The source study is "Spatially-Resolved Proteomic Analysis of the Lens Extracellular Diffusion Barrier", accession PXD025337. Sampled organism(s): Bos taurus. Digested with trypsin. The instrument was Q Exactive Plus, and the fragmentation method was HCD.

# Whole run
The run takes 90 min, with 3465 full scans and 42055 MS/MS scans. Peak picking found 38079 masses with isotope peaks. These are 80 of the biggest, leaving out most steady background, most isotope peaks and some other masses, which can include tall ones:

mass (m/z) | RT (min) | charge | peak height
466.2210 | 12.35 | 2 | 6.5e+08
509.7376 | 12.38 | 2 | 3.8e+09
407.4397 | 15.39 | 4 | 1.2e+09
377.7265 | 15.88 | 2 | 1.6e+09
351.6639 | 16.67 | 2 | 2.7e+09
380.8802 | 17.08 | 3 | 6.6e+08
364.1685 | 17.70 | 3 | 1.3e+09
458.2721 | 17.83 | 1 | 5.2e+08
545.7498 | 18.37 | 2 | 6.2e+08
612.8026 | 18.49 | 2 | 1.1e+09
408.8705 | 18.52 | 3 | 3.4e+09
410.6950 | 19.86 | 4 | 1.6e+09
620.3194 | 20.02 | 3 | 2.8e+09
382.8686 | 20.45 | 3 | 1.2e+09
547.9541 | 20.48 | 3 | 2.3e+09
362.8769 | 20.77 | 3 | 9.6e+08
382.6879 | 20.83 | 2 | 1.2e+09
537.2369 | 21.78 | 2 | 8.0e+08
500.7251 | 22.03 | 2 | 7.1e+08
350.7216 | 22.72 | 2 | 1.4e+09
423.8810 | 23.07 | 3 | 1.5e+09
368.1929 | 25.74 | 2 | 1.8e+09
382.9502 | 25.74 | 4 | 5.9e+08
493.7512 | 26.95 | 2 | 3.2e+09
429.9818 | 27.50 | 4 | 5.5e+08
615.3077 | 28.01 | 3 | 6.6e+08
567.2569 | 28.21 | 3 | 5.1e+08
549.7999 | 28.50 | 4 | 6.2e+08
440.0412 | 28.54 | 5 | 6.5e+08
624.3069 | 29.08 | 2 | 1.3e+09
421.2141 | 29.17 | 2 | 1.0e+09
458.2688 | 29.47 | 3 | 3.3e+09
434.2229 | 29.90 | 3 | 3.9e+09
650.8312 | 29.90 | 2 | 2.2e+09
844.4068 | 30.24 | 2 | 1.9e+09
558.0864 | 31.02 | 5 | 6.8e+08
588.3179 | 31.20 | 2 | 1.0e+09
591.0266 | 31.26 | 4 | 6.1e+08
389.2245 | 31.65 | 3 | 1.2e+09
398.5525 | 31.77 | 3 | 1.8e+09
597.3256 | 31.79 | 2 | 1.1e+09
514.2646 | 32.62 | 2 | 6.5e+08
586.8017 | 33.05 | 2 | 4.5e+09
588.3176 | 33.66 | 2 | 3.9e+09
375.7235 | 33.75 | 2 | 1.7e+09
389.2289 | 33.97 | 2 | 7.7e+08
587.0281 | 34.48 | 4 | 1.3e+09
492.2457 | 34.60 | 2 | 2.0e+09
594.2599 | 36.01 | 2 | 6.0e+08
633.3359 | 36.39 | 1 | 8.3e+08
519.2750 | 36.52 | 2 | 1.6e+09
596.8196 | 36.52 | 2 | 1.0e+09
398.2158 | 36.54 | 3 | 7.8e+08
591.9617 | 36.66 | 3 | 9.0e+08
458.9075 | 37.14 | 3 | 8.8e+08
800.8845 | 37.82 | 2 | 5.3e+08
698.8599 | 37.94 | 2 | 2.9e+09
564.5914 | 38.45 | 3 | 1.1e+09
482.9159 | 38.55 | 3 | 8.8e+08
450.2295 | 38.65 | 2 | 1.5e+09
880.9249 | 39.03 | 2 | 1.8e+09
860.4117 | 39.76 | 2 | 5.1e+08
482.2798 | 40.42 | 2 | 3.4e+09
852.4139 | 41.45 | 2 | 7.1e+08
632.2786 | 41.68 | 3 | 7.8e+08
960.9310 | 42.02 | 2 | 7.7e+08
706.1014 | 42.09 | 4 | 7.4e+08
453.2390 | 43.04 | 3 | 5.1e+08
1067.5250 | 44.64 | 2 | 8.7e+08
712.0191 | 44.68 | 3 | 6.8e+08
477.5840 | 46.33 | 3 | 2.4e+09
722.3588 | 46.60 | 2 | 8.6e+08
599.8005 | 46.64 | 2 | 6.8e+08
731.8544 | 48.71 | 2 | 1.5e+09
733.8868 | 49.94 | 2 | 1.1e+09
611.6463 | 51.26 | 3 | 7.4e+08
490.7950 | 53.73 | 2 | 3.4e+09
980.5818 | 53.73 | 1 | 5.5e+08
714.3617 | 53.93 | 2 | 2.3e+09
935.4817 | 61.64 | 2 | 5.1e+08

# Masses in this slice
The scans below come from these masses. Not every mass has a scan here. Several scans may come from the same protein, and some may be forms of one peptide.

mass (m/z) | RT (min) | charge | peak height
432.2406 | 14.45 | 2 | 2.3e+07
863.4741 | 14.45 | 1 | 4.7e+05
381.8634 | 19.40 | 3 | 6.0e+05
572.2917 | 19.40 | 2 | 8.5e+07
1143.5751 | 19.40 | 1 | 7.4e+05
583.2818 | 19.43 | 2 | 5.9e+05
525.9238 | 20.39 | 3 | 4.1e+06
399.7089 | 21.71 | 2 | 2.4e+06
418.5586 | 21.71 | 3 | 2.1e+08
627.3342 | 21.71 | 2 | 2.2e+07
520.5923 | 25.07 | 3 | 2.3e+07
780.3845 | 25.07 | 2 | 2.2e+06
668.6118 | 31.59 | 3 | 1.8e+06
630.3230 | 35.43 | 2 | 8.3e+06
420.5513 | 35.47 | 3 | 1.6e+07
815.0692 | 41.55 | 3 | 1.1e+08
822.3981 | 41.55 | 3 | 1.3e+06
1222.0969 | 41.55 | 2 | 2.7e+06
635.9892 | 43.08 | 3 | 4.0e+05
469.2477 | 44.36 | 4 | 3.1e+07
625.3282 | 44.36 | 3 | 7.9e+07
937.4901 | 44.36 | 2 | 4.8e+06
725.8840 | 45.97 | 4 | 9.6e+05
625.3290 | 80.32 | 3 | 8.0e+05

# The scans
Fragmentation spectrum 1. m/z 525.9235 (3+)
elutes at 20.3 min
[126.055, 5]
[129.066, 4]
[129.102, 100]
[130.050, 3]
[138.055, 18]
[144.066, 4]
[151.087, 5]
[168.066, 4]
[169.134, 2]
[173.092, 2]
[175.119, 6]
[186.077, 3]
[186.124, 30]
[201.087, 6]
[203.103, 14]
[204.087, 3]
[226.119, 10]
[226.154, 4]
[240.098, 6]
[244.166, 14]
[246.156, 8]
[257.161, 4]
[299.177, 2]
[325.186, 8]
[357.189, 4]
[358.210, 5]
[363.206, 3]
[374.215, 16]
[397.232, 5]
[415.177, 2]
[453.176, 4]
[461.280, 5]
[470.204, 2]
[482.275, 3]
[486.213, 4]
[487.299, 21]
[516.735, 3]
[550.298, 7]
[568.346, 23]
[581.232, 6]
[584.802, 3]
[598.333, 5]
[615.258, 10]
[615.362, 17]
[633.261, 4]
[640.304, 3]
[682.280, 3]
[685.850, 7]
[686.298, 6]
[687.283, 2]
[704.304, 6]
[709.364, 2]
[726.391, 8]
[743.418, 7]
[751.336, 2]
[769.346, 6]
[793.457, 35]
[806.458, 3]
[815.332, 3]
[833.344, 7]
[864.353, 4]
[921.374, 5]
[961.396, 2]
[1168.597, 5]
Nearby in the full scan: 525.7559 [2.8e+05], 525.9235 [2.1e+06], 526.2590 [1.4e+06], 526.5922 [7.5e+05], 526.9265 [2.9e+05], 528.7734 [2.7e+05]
Fragment ions: y1 (175.12) | y2 (246.16) | y3 (374.22) | y4 (487.30) | y5 (615.36) | y6 (743.42) | b5 (633.26) | b6 (704.30) | b7 (833.34) | b8 (961.40) | y3-NH3 (357.19) | y5-NH3 (598.33) | y6-NH3 (726.39) | b3-H2O (415.18) | b4-H2O (486.21) | b5-H2O (615.26) | b6-CH4SO (640.30) | b6-H2O (686.30) | b6-NH3 (687.28) | b7-CH4SO (769.35) | b7-H2O (815.33)
Call: EM(ox)RAEAEQQLQAR [0.99]

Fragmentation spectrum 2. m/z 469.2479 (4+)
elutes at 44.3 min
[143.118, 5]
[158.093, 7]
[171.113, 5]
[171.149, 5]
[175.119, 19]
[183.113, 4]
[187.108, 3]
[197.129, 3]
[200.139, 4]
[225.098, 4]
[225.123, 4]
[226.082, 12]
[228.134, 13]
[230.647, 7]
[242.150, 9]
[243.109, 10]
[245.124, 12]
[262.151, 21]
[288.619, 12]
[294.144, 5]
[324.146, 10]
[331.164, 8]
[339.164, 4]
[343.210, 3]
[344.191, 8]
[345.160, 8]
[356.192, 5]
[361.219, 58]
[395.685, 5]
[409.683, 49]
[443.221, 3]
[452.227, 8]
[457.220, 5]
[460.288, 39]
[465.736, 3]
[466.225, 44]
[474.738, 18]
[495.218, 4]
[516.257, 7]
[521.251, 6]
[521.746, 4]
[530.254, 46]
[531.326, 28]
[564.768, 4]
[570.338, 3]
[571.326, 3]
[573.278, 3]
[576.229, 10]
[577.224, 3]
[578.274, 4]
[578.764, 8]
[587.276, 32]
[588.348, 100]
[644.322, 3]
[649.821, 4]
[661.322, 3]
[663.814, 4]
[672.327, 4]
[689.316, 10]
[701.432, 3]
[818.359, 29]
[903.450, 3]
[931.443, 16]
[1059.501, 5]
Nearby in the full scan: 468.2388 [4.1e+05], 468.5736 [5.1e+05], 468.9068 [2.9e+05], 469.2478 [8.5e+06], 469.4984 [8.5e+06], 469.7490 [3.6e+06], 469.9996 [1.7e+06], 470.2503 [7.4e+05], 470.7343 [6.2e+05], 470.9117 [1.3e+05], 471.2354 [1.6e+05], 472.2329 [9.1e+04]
Fragment ions: y1 (175.12) | y2 (262.15) | y3 (361.22) | y4 (460.29) | y4 2+ (230.65) | y5 (531.33) | y6 (588.35) | y7 (701.43) | b2 (324.15) | b4 (576.23) | b4 2+ (288.62) | b5 (689.32) | b5 2+ (345.16) | b6 (818.36) | b6 2+ (409.68) | b7 (931.44) | b7 2+ (466.23) | b8 (1059.50) | b8 2+ (530.25) | b9 2+ (587.28) | b11 2+ (672.33) | y1-NH3 (158.09) | y2-NH3 (245.12) | y3-H2O (343.21) | y3-NH3 (344.19) | y6-H2O (570.34) | y6-NH3 (571.33) | b7-H2O 2+ (457.22) | b8-H2O 2+ (521.25) | b8-NH3 2+ (521.75) | b9-H2O 2+ (578.27) | b9-NH3 2+ (578.76) | b11-NH3 2+ (663.81) | a5 (661.32) | a7 (903.45) | LG-CO internal (143.12) | LG internal (171.11) | VS internal (187.11) | NL-CO internal (200.14) | NL internal (228.13) | LQ internal (242.15) | QN internal (243.11) | LQN internal (356.19) | HDIE internal (495.22)
Call: HWHDIELQNLGAVVSR [0.99]

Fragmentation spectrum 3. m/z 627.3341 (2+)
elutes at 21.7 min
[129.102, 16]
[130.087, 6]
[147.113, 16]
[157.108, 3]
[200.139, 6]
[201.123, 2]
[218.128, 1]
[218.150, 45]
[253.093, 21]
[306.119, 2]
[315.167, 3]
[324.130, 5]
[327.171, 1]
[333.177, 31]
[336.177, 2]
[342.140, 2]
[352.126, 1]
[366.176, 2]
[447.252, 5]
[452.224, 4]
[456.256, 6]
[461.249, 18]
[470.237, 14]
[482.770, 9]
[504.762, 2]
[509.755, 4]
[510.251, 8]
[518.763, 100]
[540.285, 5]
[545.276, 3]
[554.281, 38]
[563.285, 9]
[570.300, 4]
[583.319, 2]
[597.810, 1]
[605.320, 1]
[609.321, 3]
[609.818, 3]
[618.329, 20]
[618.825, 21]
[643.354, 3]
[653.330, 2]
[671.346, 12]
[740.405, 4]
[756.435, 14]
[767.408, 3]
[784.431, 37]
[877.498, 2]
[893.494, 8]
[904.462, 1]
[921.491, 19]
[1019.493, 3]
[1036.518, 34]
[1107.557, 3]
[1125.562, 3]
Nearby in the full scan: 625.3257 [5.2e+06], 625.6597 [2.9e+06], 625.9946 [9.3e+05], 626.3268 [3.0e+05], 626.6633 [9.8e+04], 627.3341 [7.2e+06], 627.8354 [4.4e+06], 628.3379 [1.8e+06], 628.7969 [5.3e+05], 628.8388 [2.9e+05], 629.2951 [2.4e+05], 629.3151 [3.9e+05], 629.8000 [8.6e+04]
Fragment ions: y1 (147.11) | y2 (218.15) | y3 (333.18) | y4 (470.24) | y5 (583.32) | b4 (456.26) | b5 (570.30) | b6 (671.35) | b6 2+ (336.18) | b7 (784.43) | b8 (921.49) | b8 2+ (461.25) | b9 (1036.52) | b9 2+ (518.76) | b10 (1107.56) | b10 2+ (554.28) | y1-H2O (129.10) | y1-NH3 (130.09) | y2-H2O (200.14) | y2-NH3 (201.12) | y3-H2O (315.17) | y4-H2O (452.22) | b6-H2O 2+ (327.17) | b7-NH3 (767.41) | b8-NH3 (904.46) | b9-NH3 (1019.49) | b9-H2O 2+ (509.76) | b9-NH3 2+ (510.25) | b10-H2O 2+ (545.28) | a6 (643.35) | a7 (756.44) | a8 (893.49) | precursor-H2O 2+ (618.33) | precursor-NH3 2+ (618.83) | HD internal (253.09) | HDA internal (324.13) | LHD internal (366.18)
Call: RGLENTLHDAK [0.99]

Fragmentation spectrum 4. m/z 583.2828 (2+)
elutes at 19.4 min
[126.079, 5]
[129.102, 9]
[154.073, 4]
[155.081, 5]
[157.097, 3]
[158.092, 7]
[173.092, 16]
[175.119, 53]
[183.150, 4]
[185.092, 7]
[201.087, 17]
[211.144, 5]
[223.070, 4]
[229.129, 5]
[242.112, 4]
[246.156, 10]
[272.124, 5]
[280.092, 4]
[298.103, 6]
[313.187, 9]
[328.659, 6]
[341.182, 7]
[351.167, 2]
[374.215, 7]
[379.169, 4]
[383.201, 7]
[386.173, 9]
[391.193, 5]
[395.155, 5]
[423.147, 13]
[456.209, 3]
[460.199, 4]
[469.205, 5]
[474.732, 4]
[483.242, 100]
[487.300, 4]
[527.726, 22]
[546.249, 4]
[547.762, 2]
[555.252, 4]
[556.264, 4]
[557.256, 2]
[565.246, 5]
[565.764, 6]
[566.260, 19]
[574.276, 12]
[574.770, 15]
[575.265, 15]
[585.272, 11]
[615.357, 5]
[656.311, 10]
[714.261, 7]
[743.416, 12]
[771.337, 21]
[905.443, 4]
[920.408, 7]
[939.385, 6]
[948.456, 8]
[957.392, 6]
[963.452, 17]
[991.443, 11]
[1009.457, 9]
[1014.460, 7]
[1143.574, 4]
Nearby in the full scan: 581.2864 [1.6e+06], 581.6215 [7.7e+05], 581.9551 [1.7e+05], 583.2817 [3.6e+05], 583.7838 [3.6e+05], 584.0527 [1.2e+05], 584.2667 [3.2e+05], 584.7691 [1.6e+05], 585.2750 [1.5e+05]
Compared with scan 1, the neutral mass is about 410.20 Da lighter. The peaks in common include that scan's y1, y2, y3, y4, y5 and y6. Moved by the same mass: scan 1's b7 to 423.15 (b4 here).
Fragment ions: y1 (175.12) | y2 (246.16) | y3 (374.22) | y4 (487.30) | y5 (615.36) | y6 (743.42) | y8 2+ (483.24) | y9 2+ (547.76) | b2 (201.09) | b3 (272.12) | b4 (423.15) | b8 (920.41) | b9 (991.44) | y1-NH3 (158.09) | y2-NH3 (229.13) | y8-NH3 (948.46) | y8-NH3 2+ (474.73) | a2 (173.09) | a4 (395.16) | a9 (963.45) | precursor-H2O 2+ (574.28) | precursor-NH3 2+ (574.77) | AE(na) internal (223.07) | E(na)Q internal (280.09) | LQA internal (313.19)
Call: AEAEQQLQAR and a sodium ion in place of a proton (+21.982 Da), position not fixed by the fragments [0.90]

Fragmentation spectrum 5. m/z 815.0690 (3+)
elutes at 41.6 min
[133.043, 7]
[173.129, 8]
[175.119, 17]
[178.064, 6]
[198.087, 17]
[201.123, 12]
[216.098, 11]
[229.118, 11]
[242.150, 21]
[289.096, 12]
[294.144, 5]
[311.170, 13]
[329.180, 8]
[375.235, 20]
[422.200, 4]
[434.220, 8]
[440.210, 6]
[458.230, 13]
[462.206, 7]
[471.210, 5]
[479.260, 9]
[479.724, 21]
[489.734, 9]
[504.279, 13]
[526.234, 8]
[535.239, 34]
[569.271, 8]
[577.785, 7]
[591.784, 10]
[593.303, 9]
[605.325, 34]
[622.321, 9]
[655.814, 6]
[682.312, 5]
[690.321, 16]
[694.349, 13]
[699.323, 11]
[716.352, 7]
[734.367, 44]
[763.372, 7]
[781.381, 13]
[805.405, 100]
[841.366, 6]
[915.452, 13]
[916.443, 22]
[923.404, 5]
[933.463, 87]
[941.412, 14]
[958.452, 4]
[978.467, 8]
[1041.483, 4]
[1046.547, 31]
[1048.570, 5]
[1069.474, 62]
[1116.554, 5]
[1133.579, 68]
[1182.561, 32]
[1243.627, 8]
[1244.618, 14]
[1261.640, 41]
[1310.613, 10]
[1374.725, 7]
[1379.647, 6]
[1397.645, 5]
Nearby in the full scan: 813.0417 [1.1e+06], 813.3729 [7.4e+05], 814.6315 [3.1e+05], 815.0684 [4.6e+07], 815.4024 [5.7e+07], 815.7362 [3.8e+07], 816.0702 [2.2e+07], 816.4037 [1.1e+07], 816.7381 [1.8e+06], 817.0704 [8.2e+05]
Fragment ions: y1 (175.12) | y3 (375.24) | y4 (504.28) | y5 (605.33) | y6 (734.37) | y7 (805.41) | y8 (933.46) | y9 (1046.55) | y10 (1133.58) | y11 (1261.64) | y12 (1374.73) | b2 (229.12) | b4 (479.26) | b5 (593.30) | b6 (694.35) | b7 (781.38) | b8 (941.41) | b8 2+ (471.21) | b9 (1069.47) | b9 2+ (535.24) | b10 (1182.56) | b10 2+ (591.78) | b11 (1310.61) | b11 2+ (655.81) | b12 (1397.65) | b12 2+ (699.32) | y6-H2O (716.35) | y8-H2O (915.45) | y8-NH3 (916.44) | y8-H2O 2+ (458.23) | y10-NH3 (1116.55) | y11-H2O (1243.63) | y11-NH3 (1244.62) | y11-H2O 2+ (622.32) | b7-H2O (763.37) | b8-H2O (923.40) | b8-H2O 2+ (462.21) | b9-H2O 2+ (526.23) | b12-H2O (1379.65) | b12-H2O 2+ (690.32) | a2 (201.12) | a9 (1041.48) | NT-H2O internal (198.09) | NT internal (216.10) | QI internal (242.15) | C(cam)Q internal (289.10) | IQS-H2O internal (311.17) | IQS internal (329.18) | immonium C(cam) (133.04)
Call: VELHNTSC(cam)QIQSLQAETESLR [0.99]

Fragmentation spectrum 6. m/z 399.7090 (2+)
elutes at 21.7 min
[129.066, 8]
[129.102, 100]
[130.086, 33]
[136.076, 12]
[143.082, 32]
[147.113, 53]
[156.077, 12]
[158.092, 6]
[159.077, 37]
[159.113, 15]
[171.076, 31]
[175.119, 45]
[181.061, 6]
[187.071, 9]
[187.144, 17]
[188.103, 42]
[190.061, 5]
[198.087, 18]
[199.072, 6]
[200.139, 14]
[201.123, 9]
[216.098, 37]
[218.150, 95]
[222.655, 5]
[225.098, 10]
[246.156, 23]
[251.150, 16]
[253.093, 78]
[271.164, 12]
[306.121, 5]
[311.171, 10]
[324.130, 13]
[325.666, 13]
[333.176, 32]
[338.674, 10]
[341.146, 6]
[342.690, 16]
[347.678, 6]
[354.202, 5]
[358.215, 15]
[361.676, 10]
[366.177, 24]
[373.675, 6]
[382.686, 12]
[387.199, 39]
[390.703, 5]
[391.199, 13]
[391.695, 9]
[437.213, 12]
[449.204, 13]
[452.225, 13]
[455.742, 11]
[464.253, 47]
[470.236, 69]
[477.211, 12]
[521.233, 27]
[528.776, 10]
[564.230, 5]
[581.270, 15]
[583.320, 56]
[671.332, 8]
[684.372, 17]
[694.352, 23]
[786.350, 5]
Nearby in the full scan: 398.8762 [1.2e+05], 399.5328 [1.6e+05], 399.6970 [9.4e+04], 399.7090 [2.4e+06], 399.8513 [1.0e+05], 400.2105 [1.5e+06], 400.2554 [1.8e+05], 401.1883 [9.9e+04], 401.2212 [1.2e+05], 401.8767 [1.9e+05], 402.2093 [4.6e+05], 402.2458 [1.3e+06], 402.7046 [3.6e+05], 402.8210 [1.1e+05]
Compared with scan 3, the neutral mass is about 455.25 Da lighter. The two peak together, so the shorter may have broken off the longer in the ion source. Shared peaks include that scan's y1, y2, y3, y4 and y5. Shifted by that mass: scan 3's b6 to 216.10 (b2 here), b9 to 581.27 (b5 here).
Fragment ions: y1 (147.11) | y2 (218.15) | y3 (333.18) | y4 (470.24) | y5 (583.32) | y6 (684.37) | y6 2+ (342.69) | b2 (216.10) | b5 (581.27) | y1-H2O (129.10) | y1-NH3 (130.09) | y2-H2O (200.14) | y2-NH3 (201.12) | y4-H2O (452.23) | b2-H2O (198.09) | b2-NH3 (199.07) | b3-H2O (311.17) | a2 (188.10) | precursor-H2O 2+ (390.70) | precursor-NH3 2+ (391.20) | HDA internal (324.13) | LHD internal (366.18) | LHDA internal (437.21)
Call: NTLHDAK [0.99]

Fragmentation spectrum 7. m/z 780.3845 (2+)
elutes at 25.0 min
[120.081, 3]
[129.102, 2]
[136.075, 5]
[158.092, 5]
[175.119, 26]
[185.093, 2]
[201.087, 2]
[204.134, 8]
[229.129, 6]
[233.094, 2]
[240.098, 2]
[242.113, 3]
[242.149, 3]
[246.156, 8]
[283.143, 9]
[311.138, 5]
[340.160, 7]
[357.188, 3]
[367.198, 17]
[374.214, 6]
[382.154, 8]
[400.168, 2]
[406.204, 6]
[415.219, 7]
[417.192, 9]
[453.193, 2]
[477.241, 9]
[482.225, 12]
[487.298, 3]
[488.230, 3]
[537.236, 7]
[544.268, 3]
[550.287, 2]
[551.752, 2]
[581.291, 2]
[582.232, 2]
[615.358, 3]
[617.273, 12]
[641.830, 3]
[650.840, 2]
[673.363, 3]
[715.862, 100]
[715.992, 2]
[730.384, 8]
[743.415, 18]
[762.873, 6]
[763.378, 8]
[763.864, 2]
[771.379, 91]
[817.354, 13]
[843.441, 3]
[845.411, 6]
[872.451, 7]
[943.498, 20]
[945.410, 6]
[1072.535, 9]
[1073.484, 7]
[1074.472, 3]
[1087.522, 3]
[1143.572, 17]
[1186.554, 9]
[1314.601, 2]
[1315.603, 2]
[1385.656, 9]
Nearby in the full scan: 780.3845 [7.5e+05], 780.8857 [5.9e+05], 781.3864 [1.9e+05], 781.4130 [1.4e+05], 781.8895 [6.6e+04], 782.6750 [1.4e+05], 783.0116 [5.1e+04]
Against scan 1, this peptide measures about 15.99 Da lighter. Recurring here: scan 1's y1, y2, y3, y4, y5 and y6. Moved by the same mass: that scan's b5 to 617.27, b7 to 817.35, b8 to 945.41.
Fragment ions: y1 (175.12) | y2 (246.16) | y3 (374.21) | y4 (487.30) | y5 (615.36) | y6 (743.42) | y7 (872.45) | y8 (943.50) | y9 (1072.54) | y10 (1143.57) | y12 2+ (715.86) | b3 (417.19) | b4 (488.23) | b5 (617.27) | b7 (817.35) | b8 (945.41) | b9 (1073.48) | b9 2+ (537.24) | b10 (1186.55) | b11 (1314.60) | b12 (1385.66) | y1-NH3 (158.09) | y2-NH3 (229.13) | y3-NH3 (357.19) | y11-NH3 2+ (641.83) | b3-NH3 (400.17) | a2 (233.09) | precursor-H2O 2+ (771.38) | AE internal (201.09) | QL internal (242.15) | b11 iso1 (1315.60)
Call: EMRAEAEQQLQAR [0.99]

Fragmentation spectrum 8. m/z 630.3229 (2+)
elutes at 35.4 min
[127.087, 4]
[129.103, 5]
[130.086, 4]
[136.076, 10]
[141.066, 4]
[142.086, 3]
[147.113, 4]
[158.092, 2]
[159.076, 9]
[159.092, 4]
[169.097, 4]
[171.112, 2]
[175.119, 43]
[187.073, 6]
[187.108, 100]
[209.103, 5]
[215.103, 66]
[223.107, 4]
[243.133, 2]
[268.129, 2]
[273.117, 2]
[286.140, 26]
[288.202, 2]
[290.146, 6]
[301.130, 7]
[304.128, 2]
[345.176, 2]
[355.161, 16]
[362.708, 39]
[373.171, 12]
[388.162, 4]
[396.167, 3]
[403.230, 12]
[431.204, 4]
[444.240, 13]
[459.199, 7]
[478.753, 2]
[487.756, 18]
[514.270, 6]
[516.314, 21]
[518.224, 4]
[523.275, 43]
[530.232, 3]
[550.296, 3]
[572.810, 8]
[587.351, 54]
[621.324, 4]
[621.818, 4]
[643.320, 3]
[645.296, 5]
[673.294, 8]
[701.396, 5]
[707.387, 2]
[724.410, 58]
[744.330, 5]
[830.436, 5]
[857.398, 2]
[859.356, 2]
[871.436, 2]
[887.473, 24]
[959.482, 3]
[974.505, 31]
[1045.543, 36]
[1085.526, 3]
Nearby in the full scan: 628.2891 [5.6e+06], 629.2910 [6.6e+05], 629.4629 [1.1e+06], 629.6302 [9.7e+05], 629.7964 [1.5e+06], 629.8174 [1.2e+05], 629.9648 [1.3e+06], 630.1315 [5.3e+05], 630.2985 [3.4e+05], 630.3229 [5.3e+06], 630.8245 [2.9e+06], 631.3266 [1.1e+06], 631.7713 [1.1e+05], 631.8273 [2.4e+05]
Fragment ions: y1 (175.12) | y2 (290.15) | y3 (403.23) | y4 (516.31) | y5 (587.35) | y6 (724.41) | y6 2+ (362.71) | y7 (887.47) | y7 2+ (444.24) | y8 (974.51) | y8 2+ (487.76) | y9 (1045.54) | y9 2+ (523.28) | y10 2+ (572.81) | b2 (215.10) | b3 (286.14) | b4 (373.17) | b6 (673.29) | b7 (744.33) | b10 (1085.53) | y1-NH3 (158.09) | y2-NH3 (273.12) | y6-NH3 (707.39) | y8-H2O 2+ (478.75) | y9-H2O 2+ (514.27) | b3-H2O (268.13) | b4-H2O (355.16) | b5-H2O (518.22) | a2 (187.11) | a4 (345.18) | a6 (645.30) | precursor-H2O 2+ (621.32) | AS-H2O internal (141.07) | AS internal (159.08) | VA internal (171.11) | HA internal (209.10) | YH internal (301.13) | SYH internal (388.16) | ASYH internal (459.20) | immonium Y (136.08)
Call: DVASYHALLDR [0.99]

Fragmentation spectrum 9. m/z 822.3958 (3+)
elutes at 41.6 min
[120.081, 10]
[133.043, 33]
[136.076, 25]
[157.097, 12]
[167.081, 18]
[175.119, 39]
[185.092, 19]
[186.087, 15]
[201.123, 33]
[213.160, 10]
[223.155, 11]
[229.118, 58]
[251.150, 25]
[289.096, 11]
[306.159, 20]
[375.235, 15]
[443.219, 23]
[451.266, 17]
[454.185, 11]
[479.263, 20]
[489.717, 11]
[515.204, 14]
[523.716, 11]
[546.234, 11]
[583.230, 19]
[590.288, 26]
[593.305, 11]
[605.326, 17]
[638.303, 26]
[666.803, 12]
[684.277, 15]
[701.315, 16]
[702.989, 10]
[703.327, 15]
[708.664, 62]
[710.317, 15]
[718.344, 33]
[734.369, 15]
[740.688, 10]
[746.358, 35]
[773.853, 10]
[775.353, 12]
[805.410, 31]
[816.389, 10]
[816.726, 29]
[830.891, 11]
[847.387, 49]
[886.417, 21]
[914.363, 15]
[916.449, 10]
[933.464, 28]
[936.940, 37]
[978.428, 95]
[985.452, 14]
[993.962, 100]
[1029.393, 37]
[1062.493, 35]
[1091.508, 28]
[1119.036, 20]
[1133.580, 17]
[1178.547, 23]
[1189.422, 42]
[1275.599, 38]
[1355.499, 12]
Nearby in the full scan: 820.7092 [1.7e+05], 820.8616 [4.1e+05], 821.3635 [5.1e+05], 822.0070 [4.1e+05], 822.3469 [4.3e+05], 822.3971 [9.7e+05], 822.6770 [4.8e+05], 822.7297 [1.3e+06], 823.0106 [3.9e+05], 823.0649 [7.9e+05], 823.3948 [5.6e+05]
Fragment ions: no assignments
Call: unassigned

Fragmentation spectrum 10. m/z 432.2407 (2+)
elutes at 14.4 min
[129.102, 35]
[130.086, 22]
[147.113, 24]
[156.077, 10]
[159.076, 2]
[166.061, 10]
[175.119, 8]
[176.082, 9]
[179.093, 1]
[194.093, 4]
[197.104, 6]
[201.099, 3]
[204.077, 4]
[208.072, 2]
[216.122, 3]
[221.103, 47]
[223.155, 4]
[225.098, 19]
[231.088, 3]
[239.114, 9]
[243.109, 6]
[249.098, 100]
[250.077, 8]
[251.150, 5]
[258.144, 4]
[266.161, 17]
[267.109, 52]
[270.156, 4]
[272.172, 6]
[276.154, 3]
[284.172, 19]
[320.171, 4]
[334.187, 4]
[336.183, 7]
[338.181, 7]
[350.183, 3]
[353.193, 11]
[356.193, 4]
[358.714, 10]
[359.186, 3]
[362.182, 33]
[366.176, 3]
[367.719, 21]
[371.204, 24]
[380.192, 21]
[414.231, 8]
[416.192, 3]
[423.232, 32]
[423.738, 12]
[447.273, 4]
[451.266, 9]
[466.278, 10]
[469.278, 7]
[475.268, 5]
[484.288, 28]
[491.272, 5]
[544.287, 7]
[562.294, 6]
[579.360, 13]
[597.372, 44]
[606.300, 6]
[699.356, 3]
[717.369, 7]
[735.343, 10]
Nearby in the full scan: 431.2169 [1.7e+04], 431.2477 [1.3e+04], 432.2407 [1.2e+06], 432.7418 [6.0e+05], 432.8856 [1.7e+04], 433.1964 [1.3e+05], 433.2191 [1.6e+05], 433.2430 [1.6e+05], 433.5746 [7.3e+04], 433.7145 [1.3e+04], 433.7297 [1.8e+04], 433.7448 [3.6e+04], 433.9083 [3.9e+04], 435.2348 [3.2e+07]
Fragment ions: y1 (147.11) | y2 (284.17) | y3 (371.20) | y4 (484.29) | y5 (597.37) | y6 2+ (367.72) | b2 (267.11) | b3 (380.19) | b6 (717.37) | b6 2+ (359.19) | y1-H2O (129.10) | y1-NH3 (130.09) | y2-H2O (266.16) | y3-H2O (353.19) | y4-H2O (466.28) | y5-H2O (579.36) | y6-H2O 2+ (358.71) | b2-H2O (249.10) | b3-H2O (362.18) | b4-H2O (475.27) | b5-H2O (562.29) | b6-H2O (699.36) | b6-H2O 2+ (350.18) | a2 (239.11) | precursor-H2O 2+ (423.23) | SH-CO internal (197.10) | HL-CO internal (223.16) | SH internal (225.10) | HL internal (251.15) | LSH-H2O internal (320.17) | LSH internal (338.18) | HLLS internal (451.27)
Call: EHLLSHK [0.99]

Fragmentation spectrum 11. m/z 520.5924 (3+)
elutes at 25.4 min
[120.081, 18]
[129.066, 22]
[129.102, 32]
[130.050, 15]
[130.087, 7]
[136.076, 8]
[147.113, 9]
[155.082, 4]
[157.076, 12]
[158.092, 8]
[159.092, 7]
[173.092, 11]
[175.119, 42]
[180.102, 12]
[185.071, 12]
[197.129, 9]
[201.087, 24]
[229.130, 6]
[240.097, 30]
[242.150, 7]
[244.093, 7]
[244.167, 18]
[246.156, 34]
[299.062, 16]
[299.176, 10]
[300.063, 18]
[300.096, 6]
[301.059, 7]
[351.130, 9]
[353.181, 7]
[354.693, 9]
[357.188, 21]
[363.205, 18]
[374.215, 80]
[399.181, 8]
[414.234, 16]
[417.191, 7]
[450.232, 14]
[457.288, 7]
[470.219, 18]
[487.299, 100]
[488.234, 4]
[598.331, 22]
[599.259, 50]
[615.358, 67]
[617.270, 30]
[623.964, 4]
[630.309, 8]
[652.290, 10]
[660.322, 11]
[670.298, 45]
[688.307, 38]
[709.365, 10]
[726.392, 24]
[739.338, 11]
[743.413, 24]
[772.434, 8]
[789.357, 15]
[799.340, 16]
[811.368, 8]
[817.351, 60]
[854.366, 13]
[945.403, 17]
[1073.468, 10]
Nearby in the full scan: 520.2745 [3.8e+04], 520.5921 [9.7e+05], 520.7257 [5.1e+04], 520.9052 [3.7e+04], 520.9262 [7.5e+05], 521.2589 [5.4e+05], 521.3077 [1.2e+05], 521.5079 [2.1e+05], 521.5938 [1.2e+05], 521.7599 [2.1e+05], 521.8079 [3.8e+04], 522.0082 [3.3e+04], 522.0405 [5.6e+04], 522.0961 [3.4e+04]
The same neutral mass as scan 7, at another charge and at about the same time. The peaks in common include that scan's b8, b9, y1, y2, y3, y4, y5 and y6.
Fragment ions: y1 (175.12) | y2 (246.16) | y3 (374.22) | y4 (487.30) | y5 (615.36) | y6 (743.41) | b3 (417.19) | b5 (617.27) | b6 (688.31) | b7 (817.35) | b8 (945.40) | b9 (1073.47) | y1-NH3 (158.09) | y2-NH3 (229.13) | y3-NH3 (357.19) | y5-NH3 (598.33) | y6-NH3 (726.39) | b3-H2O (399.18) | b4-H2O (470.22) | b5-H2O (599.26) | b6-H2O (670.30) | b7-H2O (799.34) | a7 (789.36) | AE-CO internal (173.09) | AE internal (201.09) | QL internal (242.15)
Call: EMRAEAEQQLQAR [0.99]

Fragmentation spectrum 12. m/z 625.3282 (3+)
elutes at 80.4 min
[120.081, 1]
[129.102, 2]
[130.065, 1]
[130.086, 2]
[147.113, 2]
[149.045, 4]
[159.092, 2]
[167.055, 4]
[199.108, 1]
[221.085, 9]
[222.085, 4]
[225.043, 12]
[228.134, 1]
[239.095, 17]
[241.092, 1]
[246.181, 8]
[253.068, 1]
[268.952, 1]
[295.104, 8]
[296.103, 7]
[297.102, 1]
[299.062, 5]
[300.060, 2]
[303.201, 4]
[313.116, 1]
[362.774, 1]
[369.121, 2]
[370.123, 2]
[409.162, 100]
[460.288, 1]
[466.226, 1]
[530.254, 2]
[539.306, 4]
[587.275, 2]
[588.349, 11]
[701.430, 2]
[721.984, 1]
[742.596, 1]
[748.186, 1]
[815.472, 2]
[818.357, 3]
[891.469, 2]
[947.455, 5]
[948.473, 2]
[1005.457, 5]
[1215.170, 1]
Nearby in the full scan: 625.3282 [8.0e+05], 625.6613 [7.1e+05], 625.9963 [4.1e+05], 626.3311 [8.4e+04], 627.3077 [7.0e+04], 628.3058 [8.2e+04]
Same neutral mass as scan 2, in a different charge state, but 36 min later. The peaks in common include scan 2's b6, b7 2+, b8 2+, b9 2+, y4, y6 and y7.
Fragment ions: y4 (460.29) | y6 (588.35) | y7 (701.43) | y8 (815.47) | b6 (818.36) | b7 2+ (466.23) | b8 2+ (530.25) | b9 2+ (587.28) | immonium W (159.09)
Call: HWHDIELQNLGAVVSR [0.90]

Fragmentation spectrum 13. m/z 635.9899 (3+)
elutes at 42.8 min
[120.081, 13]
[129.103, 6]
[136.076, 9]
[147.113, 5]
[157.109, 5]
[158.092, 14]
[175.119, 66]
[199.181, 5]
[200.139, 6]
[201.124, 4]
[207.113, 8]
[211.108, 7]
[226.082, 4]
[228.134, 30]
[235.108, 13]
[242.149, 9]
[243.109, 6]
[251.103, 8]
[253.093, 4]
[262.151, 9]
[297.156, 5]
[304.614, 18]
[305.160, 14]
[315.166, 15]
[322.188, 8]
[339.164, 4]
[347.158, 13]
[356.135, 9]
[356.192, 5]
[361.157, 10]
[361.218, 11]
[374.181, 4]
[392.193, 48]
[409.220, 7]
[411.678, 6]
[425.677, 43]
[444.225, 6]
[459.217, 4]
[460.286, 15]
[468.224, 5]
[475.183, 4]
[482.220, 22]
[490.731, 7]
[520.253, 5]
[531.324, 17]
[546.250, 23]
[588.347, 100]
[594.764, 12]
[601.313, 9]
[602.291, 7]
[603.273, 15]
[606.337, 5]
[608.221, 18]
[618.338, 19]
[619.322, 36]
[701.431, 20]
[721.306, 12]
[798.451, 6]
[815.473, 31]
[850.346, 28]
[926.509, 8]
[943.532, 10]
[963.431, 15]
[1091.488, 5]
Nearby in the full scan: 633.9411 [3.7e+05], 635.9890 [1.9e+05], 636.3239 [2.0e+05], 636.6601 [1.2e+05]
Compared with scan 12, this peptide measures about 31.99 Da heavier. Shared peaks include scan 12's y4, y6, y7 and y8. Moved by the same mass, divided by the ion's charge: that scan's b6 to 850.35, b7 2+ to 482.22, b8 2+ to 546.25, b9 2+ to 603.27.
Fragment ions: y1 (175.12) | y2 (262.15) | y3 (361.22) | y4 (460.29) | y5 (531.32) | y6 (588.35) | y7 (701.43) | y8 (815.47) | y9 (943.53) | b2 (356.14) | b4 (608.22) | b4 2+ (304.61) | b5 (721.31) | b5 2+ (361.16) | b6 (850.35) | b6 2+ (425.68) | b7 (963.43) | b7 2+ (482.22) | b8 (1091.49) | b8 2+ (546.25) | b9 2+ (603.27) | y1-H2O (157.11) | y1-NH3 (158.09) | y8-NH3 (798.45) | y9-NH3 (926.51) | b3-H2O (475.18) | NL-CO internal (200.14) | NL internal (228.13) | LQ internal (242.15) | QN internal (243.11) | HD internal (253.09) | LQN internal (356.19)
Call: HW(diox)HDIELQNLGAVVSR [0.90]

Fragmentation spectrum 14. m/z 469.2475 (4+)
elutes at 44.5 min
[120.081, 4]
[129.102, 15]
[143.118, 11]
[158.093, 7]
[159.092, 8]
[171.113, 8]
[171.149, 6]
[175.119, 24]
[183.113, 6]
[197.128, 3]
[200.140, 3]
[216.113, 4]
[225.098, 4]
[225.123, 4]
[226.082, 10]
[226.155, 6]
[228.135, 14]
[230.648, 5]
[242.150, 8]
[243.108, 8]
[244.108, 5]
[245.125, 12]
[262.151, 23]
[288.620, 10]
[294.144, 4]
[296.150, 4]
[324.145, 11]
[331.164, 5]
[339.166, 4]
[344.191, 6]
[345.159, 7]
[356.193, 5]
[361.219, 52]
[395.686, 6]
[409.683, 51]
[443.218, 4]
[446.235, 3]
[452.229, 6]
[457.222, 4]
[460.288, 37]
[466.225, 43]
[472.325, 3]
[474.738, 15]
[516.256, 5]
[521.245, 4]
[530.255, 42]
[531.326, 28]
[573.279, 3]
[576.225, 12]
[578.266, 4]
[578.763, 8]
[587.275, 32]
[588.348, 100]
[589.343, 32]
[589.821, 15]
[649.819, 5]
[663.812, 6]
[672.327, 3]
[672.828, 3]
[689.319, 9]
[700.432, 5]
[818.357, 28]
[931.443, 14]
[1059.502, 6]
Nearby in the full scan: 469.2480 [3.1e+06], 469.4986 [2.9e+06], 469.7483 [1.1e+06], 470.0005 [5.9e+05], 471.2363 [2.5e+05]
Same precursor as scan 2 and at about the same time. Shared peaks include scan 2's b11 2+, y1, y2, y3, y4, y4 2+, y5 and y6.
Fragment ions: y1 (175.12) | y2 (262.15) | y3 (361.22) | y4 (460.29) | y4 2+ (230.65) | y5 (531.33) | y6 (588.35) | b2 (324.15) | b4 2+ (288.62) | b5 (689.32) | b5 2+ (345.16) | b6 (818.36) | b6 2+ (409.68) | b7 (931.44) | b7 2+ (466.23) | b8 (1059.50) | b8 2+ (530.26) | b9 2+ (587.28) | b11 2+ (672.33) | y1-NH3 (158.09) | y2-NH3 (245.13) | y3-NH3 (344.19) | b7-H2O 2+ (457.22) | b8-H2O 2+ (521.25) | b9-H2O 2+ (578.27) | b9-NH3 2+ (578.76) | b11-NH3 2+ (663.81) | a2 (296.15) | LG-CO internal (143.12) | LG internal (171.11) | NL-CO internal (200.14) | NL internal (228.14) | LQ internal (242.15) | QN internal (243.11) | LQN internal (356.19) | immonium W (159.09) | b11 2+ iso1 (672.83)
Call: HWHDIELQNLGAVVSR [0.99]

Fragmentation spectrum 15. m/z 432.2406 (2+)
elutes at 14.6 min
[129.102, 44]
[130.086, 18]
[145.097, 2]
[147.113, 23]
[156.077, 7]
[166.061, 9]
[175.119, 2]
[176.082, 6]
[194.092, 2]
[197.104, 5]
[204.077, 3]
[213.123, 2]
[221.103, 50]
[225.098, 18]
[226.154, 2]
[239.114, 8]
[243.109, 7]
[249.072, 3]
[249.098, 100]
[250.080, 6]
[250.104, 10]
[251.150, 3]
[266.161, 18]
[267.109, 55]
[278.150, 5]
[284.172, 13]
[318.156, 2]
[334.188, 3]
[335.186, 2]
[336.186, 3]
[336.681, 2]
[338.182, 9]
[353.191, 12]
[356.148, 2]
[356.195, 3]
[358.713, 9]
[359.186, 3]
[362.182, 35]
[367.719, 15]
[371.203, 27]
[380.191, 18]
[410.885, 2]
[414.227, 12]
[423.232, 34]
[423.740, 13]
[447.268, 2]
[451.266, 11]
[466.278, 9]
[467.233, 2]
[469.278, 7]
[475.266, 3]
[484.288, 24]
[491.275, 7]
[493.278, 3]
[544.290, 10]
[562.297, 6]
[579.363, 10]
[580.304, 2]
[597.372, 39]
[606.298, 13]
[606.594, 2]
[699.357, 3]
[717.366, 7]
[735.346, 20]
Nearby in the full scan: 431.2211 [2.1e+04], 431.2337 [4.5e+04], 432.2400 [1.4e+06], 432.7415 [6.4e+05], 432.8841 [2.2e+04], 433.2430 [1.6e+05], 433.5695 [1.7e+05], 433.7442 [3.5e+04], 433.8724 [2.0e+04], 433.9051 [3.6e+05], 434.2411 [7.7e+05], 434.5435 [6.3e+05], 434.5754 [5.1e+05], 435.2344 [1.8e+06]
The same precursor as scan 10 and at about the same time. Shared peaks include scan 10's b6, b6 2+, y1, y2, y3, y4, y5 and y6 2+.
Fragment ions: y1 (147.11) | y2 (284.17) | y3 (371.20) | y4 (484.29) | y5 (597.37) | y6 2+ (367.72) | b2 (267.11) | b3 (380.19) | b4 (493.28) | b5 (580.30) | b6 (717.37) | b6 2+ (359.19) | y1-H2O (129.10) | y1-NH3 (130.09) | y2-H2O (266.16) | y3-H2O (353.19) | y4-H2O (466.28) | y5-H2O (579.36) | y6-H2O 2+ (358.71) | b2-H2O (249.10) | b3-H2O (362.18) | b4-H2O (475.27) | b5-H2O (562.30) | b6-H2O (699.36) | a2 (239.11) | precursor-H2O 2+ (423.23) | SH-CO internal (197.10) | SH internal (225.10) | HL internal (251.15) | LSH internal (338.18) | HLLS internal (451.27)
Call: EHLLSHK [0.99]

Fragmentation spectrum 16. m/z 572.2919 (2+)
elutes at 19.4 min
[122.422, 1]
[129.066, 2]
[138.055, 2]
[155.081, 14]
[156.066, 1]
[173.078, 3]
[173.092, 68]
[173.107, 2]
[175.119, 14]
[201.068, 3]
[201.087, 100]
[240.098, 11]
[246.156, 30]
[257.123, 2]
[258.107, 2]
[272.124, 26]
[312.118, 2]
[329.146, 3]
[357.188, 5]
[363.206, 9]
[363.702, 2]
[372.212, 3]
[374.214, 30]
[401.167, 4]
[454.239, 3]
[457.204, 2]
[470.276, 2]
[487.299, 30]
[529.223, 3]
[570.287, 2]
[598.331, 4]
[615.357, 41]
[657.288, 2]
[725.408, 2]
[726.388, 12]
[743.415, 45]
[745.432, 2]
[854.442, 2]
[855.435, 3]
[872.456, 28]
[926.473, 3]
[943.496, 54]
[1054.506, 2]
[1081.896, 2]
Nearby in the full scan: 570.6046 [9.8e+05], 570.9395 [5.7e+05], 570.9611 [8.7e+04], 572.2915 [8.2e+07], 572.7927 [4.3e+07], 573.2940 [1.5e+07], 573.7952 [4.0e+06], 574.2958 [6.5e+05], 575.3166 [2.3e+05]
Relative to scan 4, this peptide measures about 21.98 Da lighter. The peaks in common include scan 4's b2, b3, y1, y2, y3, y4, y5 and y6. Moved by the same mass: that scan's b4 to 401.17.
Fragment ions: y1 (175.12) | y2 (246.16) | y3 (374.21) | y4 (487.30) | y5 (615.36) | y6 (743.42) | y6 2+ (372.21) | y7 (872.46) | y8 (943.50) | b2 (201.09) | b3 (272.12) | b4 (401.17) | b5 (529.22) | b6 (657.29) | y3-NH3 (357.19) | y4-NH3 (470.28) | y5-NH3 (598.33) | y6-NH3 (726.39) | y6-NH3 2+ (363.70) | y7-H2O (854.44) | y7-NH3 (855.44) | y8-NH3 (926.47) | a2 (173.09) | EQ-H2O internal (240.10) | QQ internal (257.12) | EQ internal (258.11) | AEQ internal (329.15) | AEQQ internal (457.20)
Call: AEAEQQLQAR [0.99]

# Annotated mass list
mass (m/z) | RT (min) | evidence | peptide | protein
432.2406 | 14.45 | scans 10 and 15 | EHLLSHK | BFSP2
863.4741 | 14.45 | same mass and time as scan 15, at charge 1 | EHLLSHK | BFSP2
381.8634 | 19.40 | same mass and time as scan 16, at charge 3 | AEAEQQLQAR | BFSP2
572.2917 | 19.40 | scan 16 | AEAEQQLQAR | BFSP2
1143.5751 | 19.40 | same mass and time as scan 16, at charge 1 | AEAEQQLQAR | BFSP2
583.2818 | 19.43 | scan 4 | AEAEQQLQAR, carrying a sodium ion in place of a proton (+21.982 Da) at an undetermined site | BFSP2
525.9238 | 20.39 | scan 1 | EM(ox)RAEAEQQLQAR | BFSP2
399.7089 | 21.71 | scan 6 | NTLHDAK | BFSP2
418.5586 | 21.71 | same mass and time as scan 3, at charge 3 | RGLENTLHDAK | BFSP2
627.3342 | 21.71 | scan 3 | RGLENTLHDAK | BFSP2
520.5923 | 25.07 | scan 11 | EMRAEAEQQLQAR | BFSP2
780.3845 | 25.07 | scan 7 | EMRAEAEQQLQAR | BFSP2
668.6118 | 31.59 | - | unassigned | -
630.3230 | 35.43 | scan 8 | DVASYHALLDR | BFSP2
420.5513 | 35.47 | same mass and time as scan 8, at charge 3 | DVASYHALLDR | BFSP2
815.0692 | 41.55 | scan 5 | VELHNTSC(cam)QIQSLQAETESLR | BFSP2
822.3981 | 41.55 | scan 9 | unassigned | -
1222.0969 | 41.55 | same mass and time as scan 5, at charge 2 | VELHNTSC(cam)QIQSLQAETESLR | BFSP2
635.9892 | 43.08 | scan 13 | HW(diox)HDIELQNLGAVVSR | BFSP2
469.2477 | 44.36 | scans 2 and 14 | HWHDIELQNLGAVVSR | BFSP2
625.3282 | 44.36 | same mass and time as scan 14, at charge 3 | HWHDIELQNLGAVVSR | BFSP2
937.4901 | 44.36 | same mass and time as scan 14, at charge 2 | HWHDIELQNLGAVVSR | BFSP2
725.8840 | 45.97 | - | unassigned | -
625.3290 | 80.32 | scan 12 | HWHDIELQNLGAVVSR | BFSP2

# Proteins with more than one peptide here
- Scans 1, 2, 3, 4, 5, 6, 7, 8, 10, 11, 12, 13, 14, 15 and 16: 8 peptides of Phakinin (BFSP2, Q28177). These scans cover residues 319-339, 343-369, 376-395 and 401-411 of its 415 residues.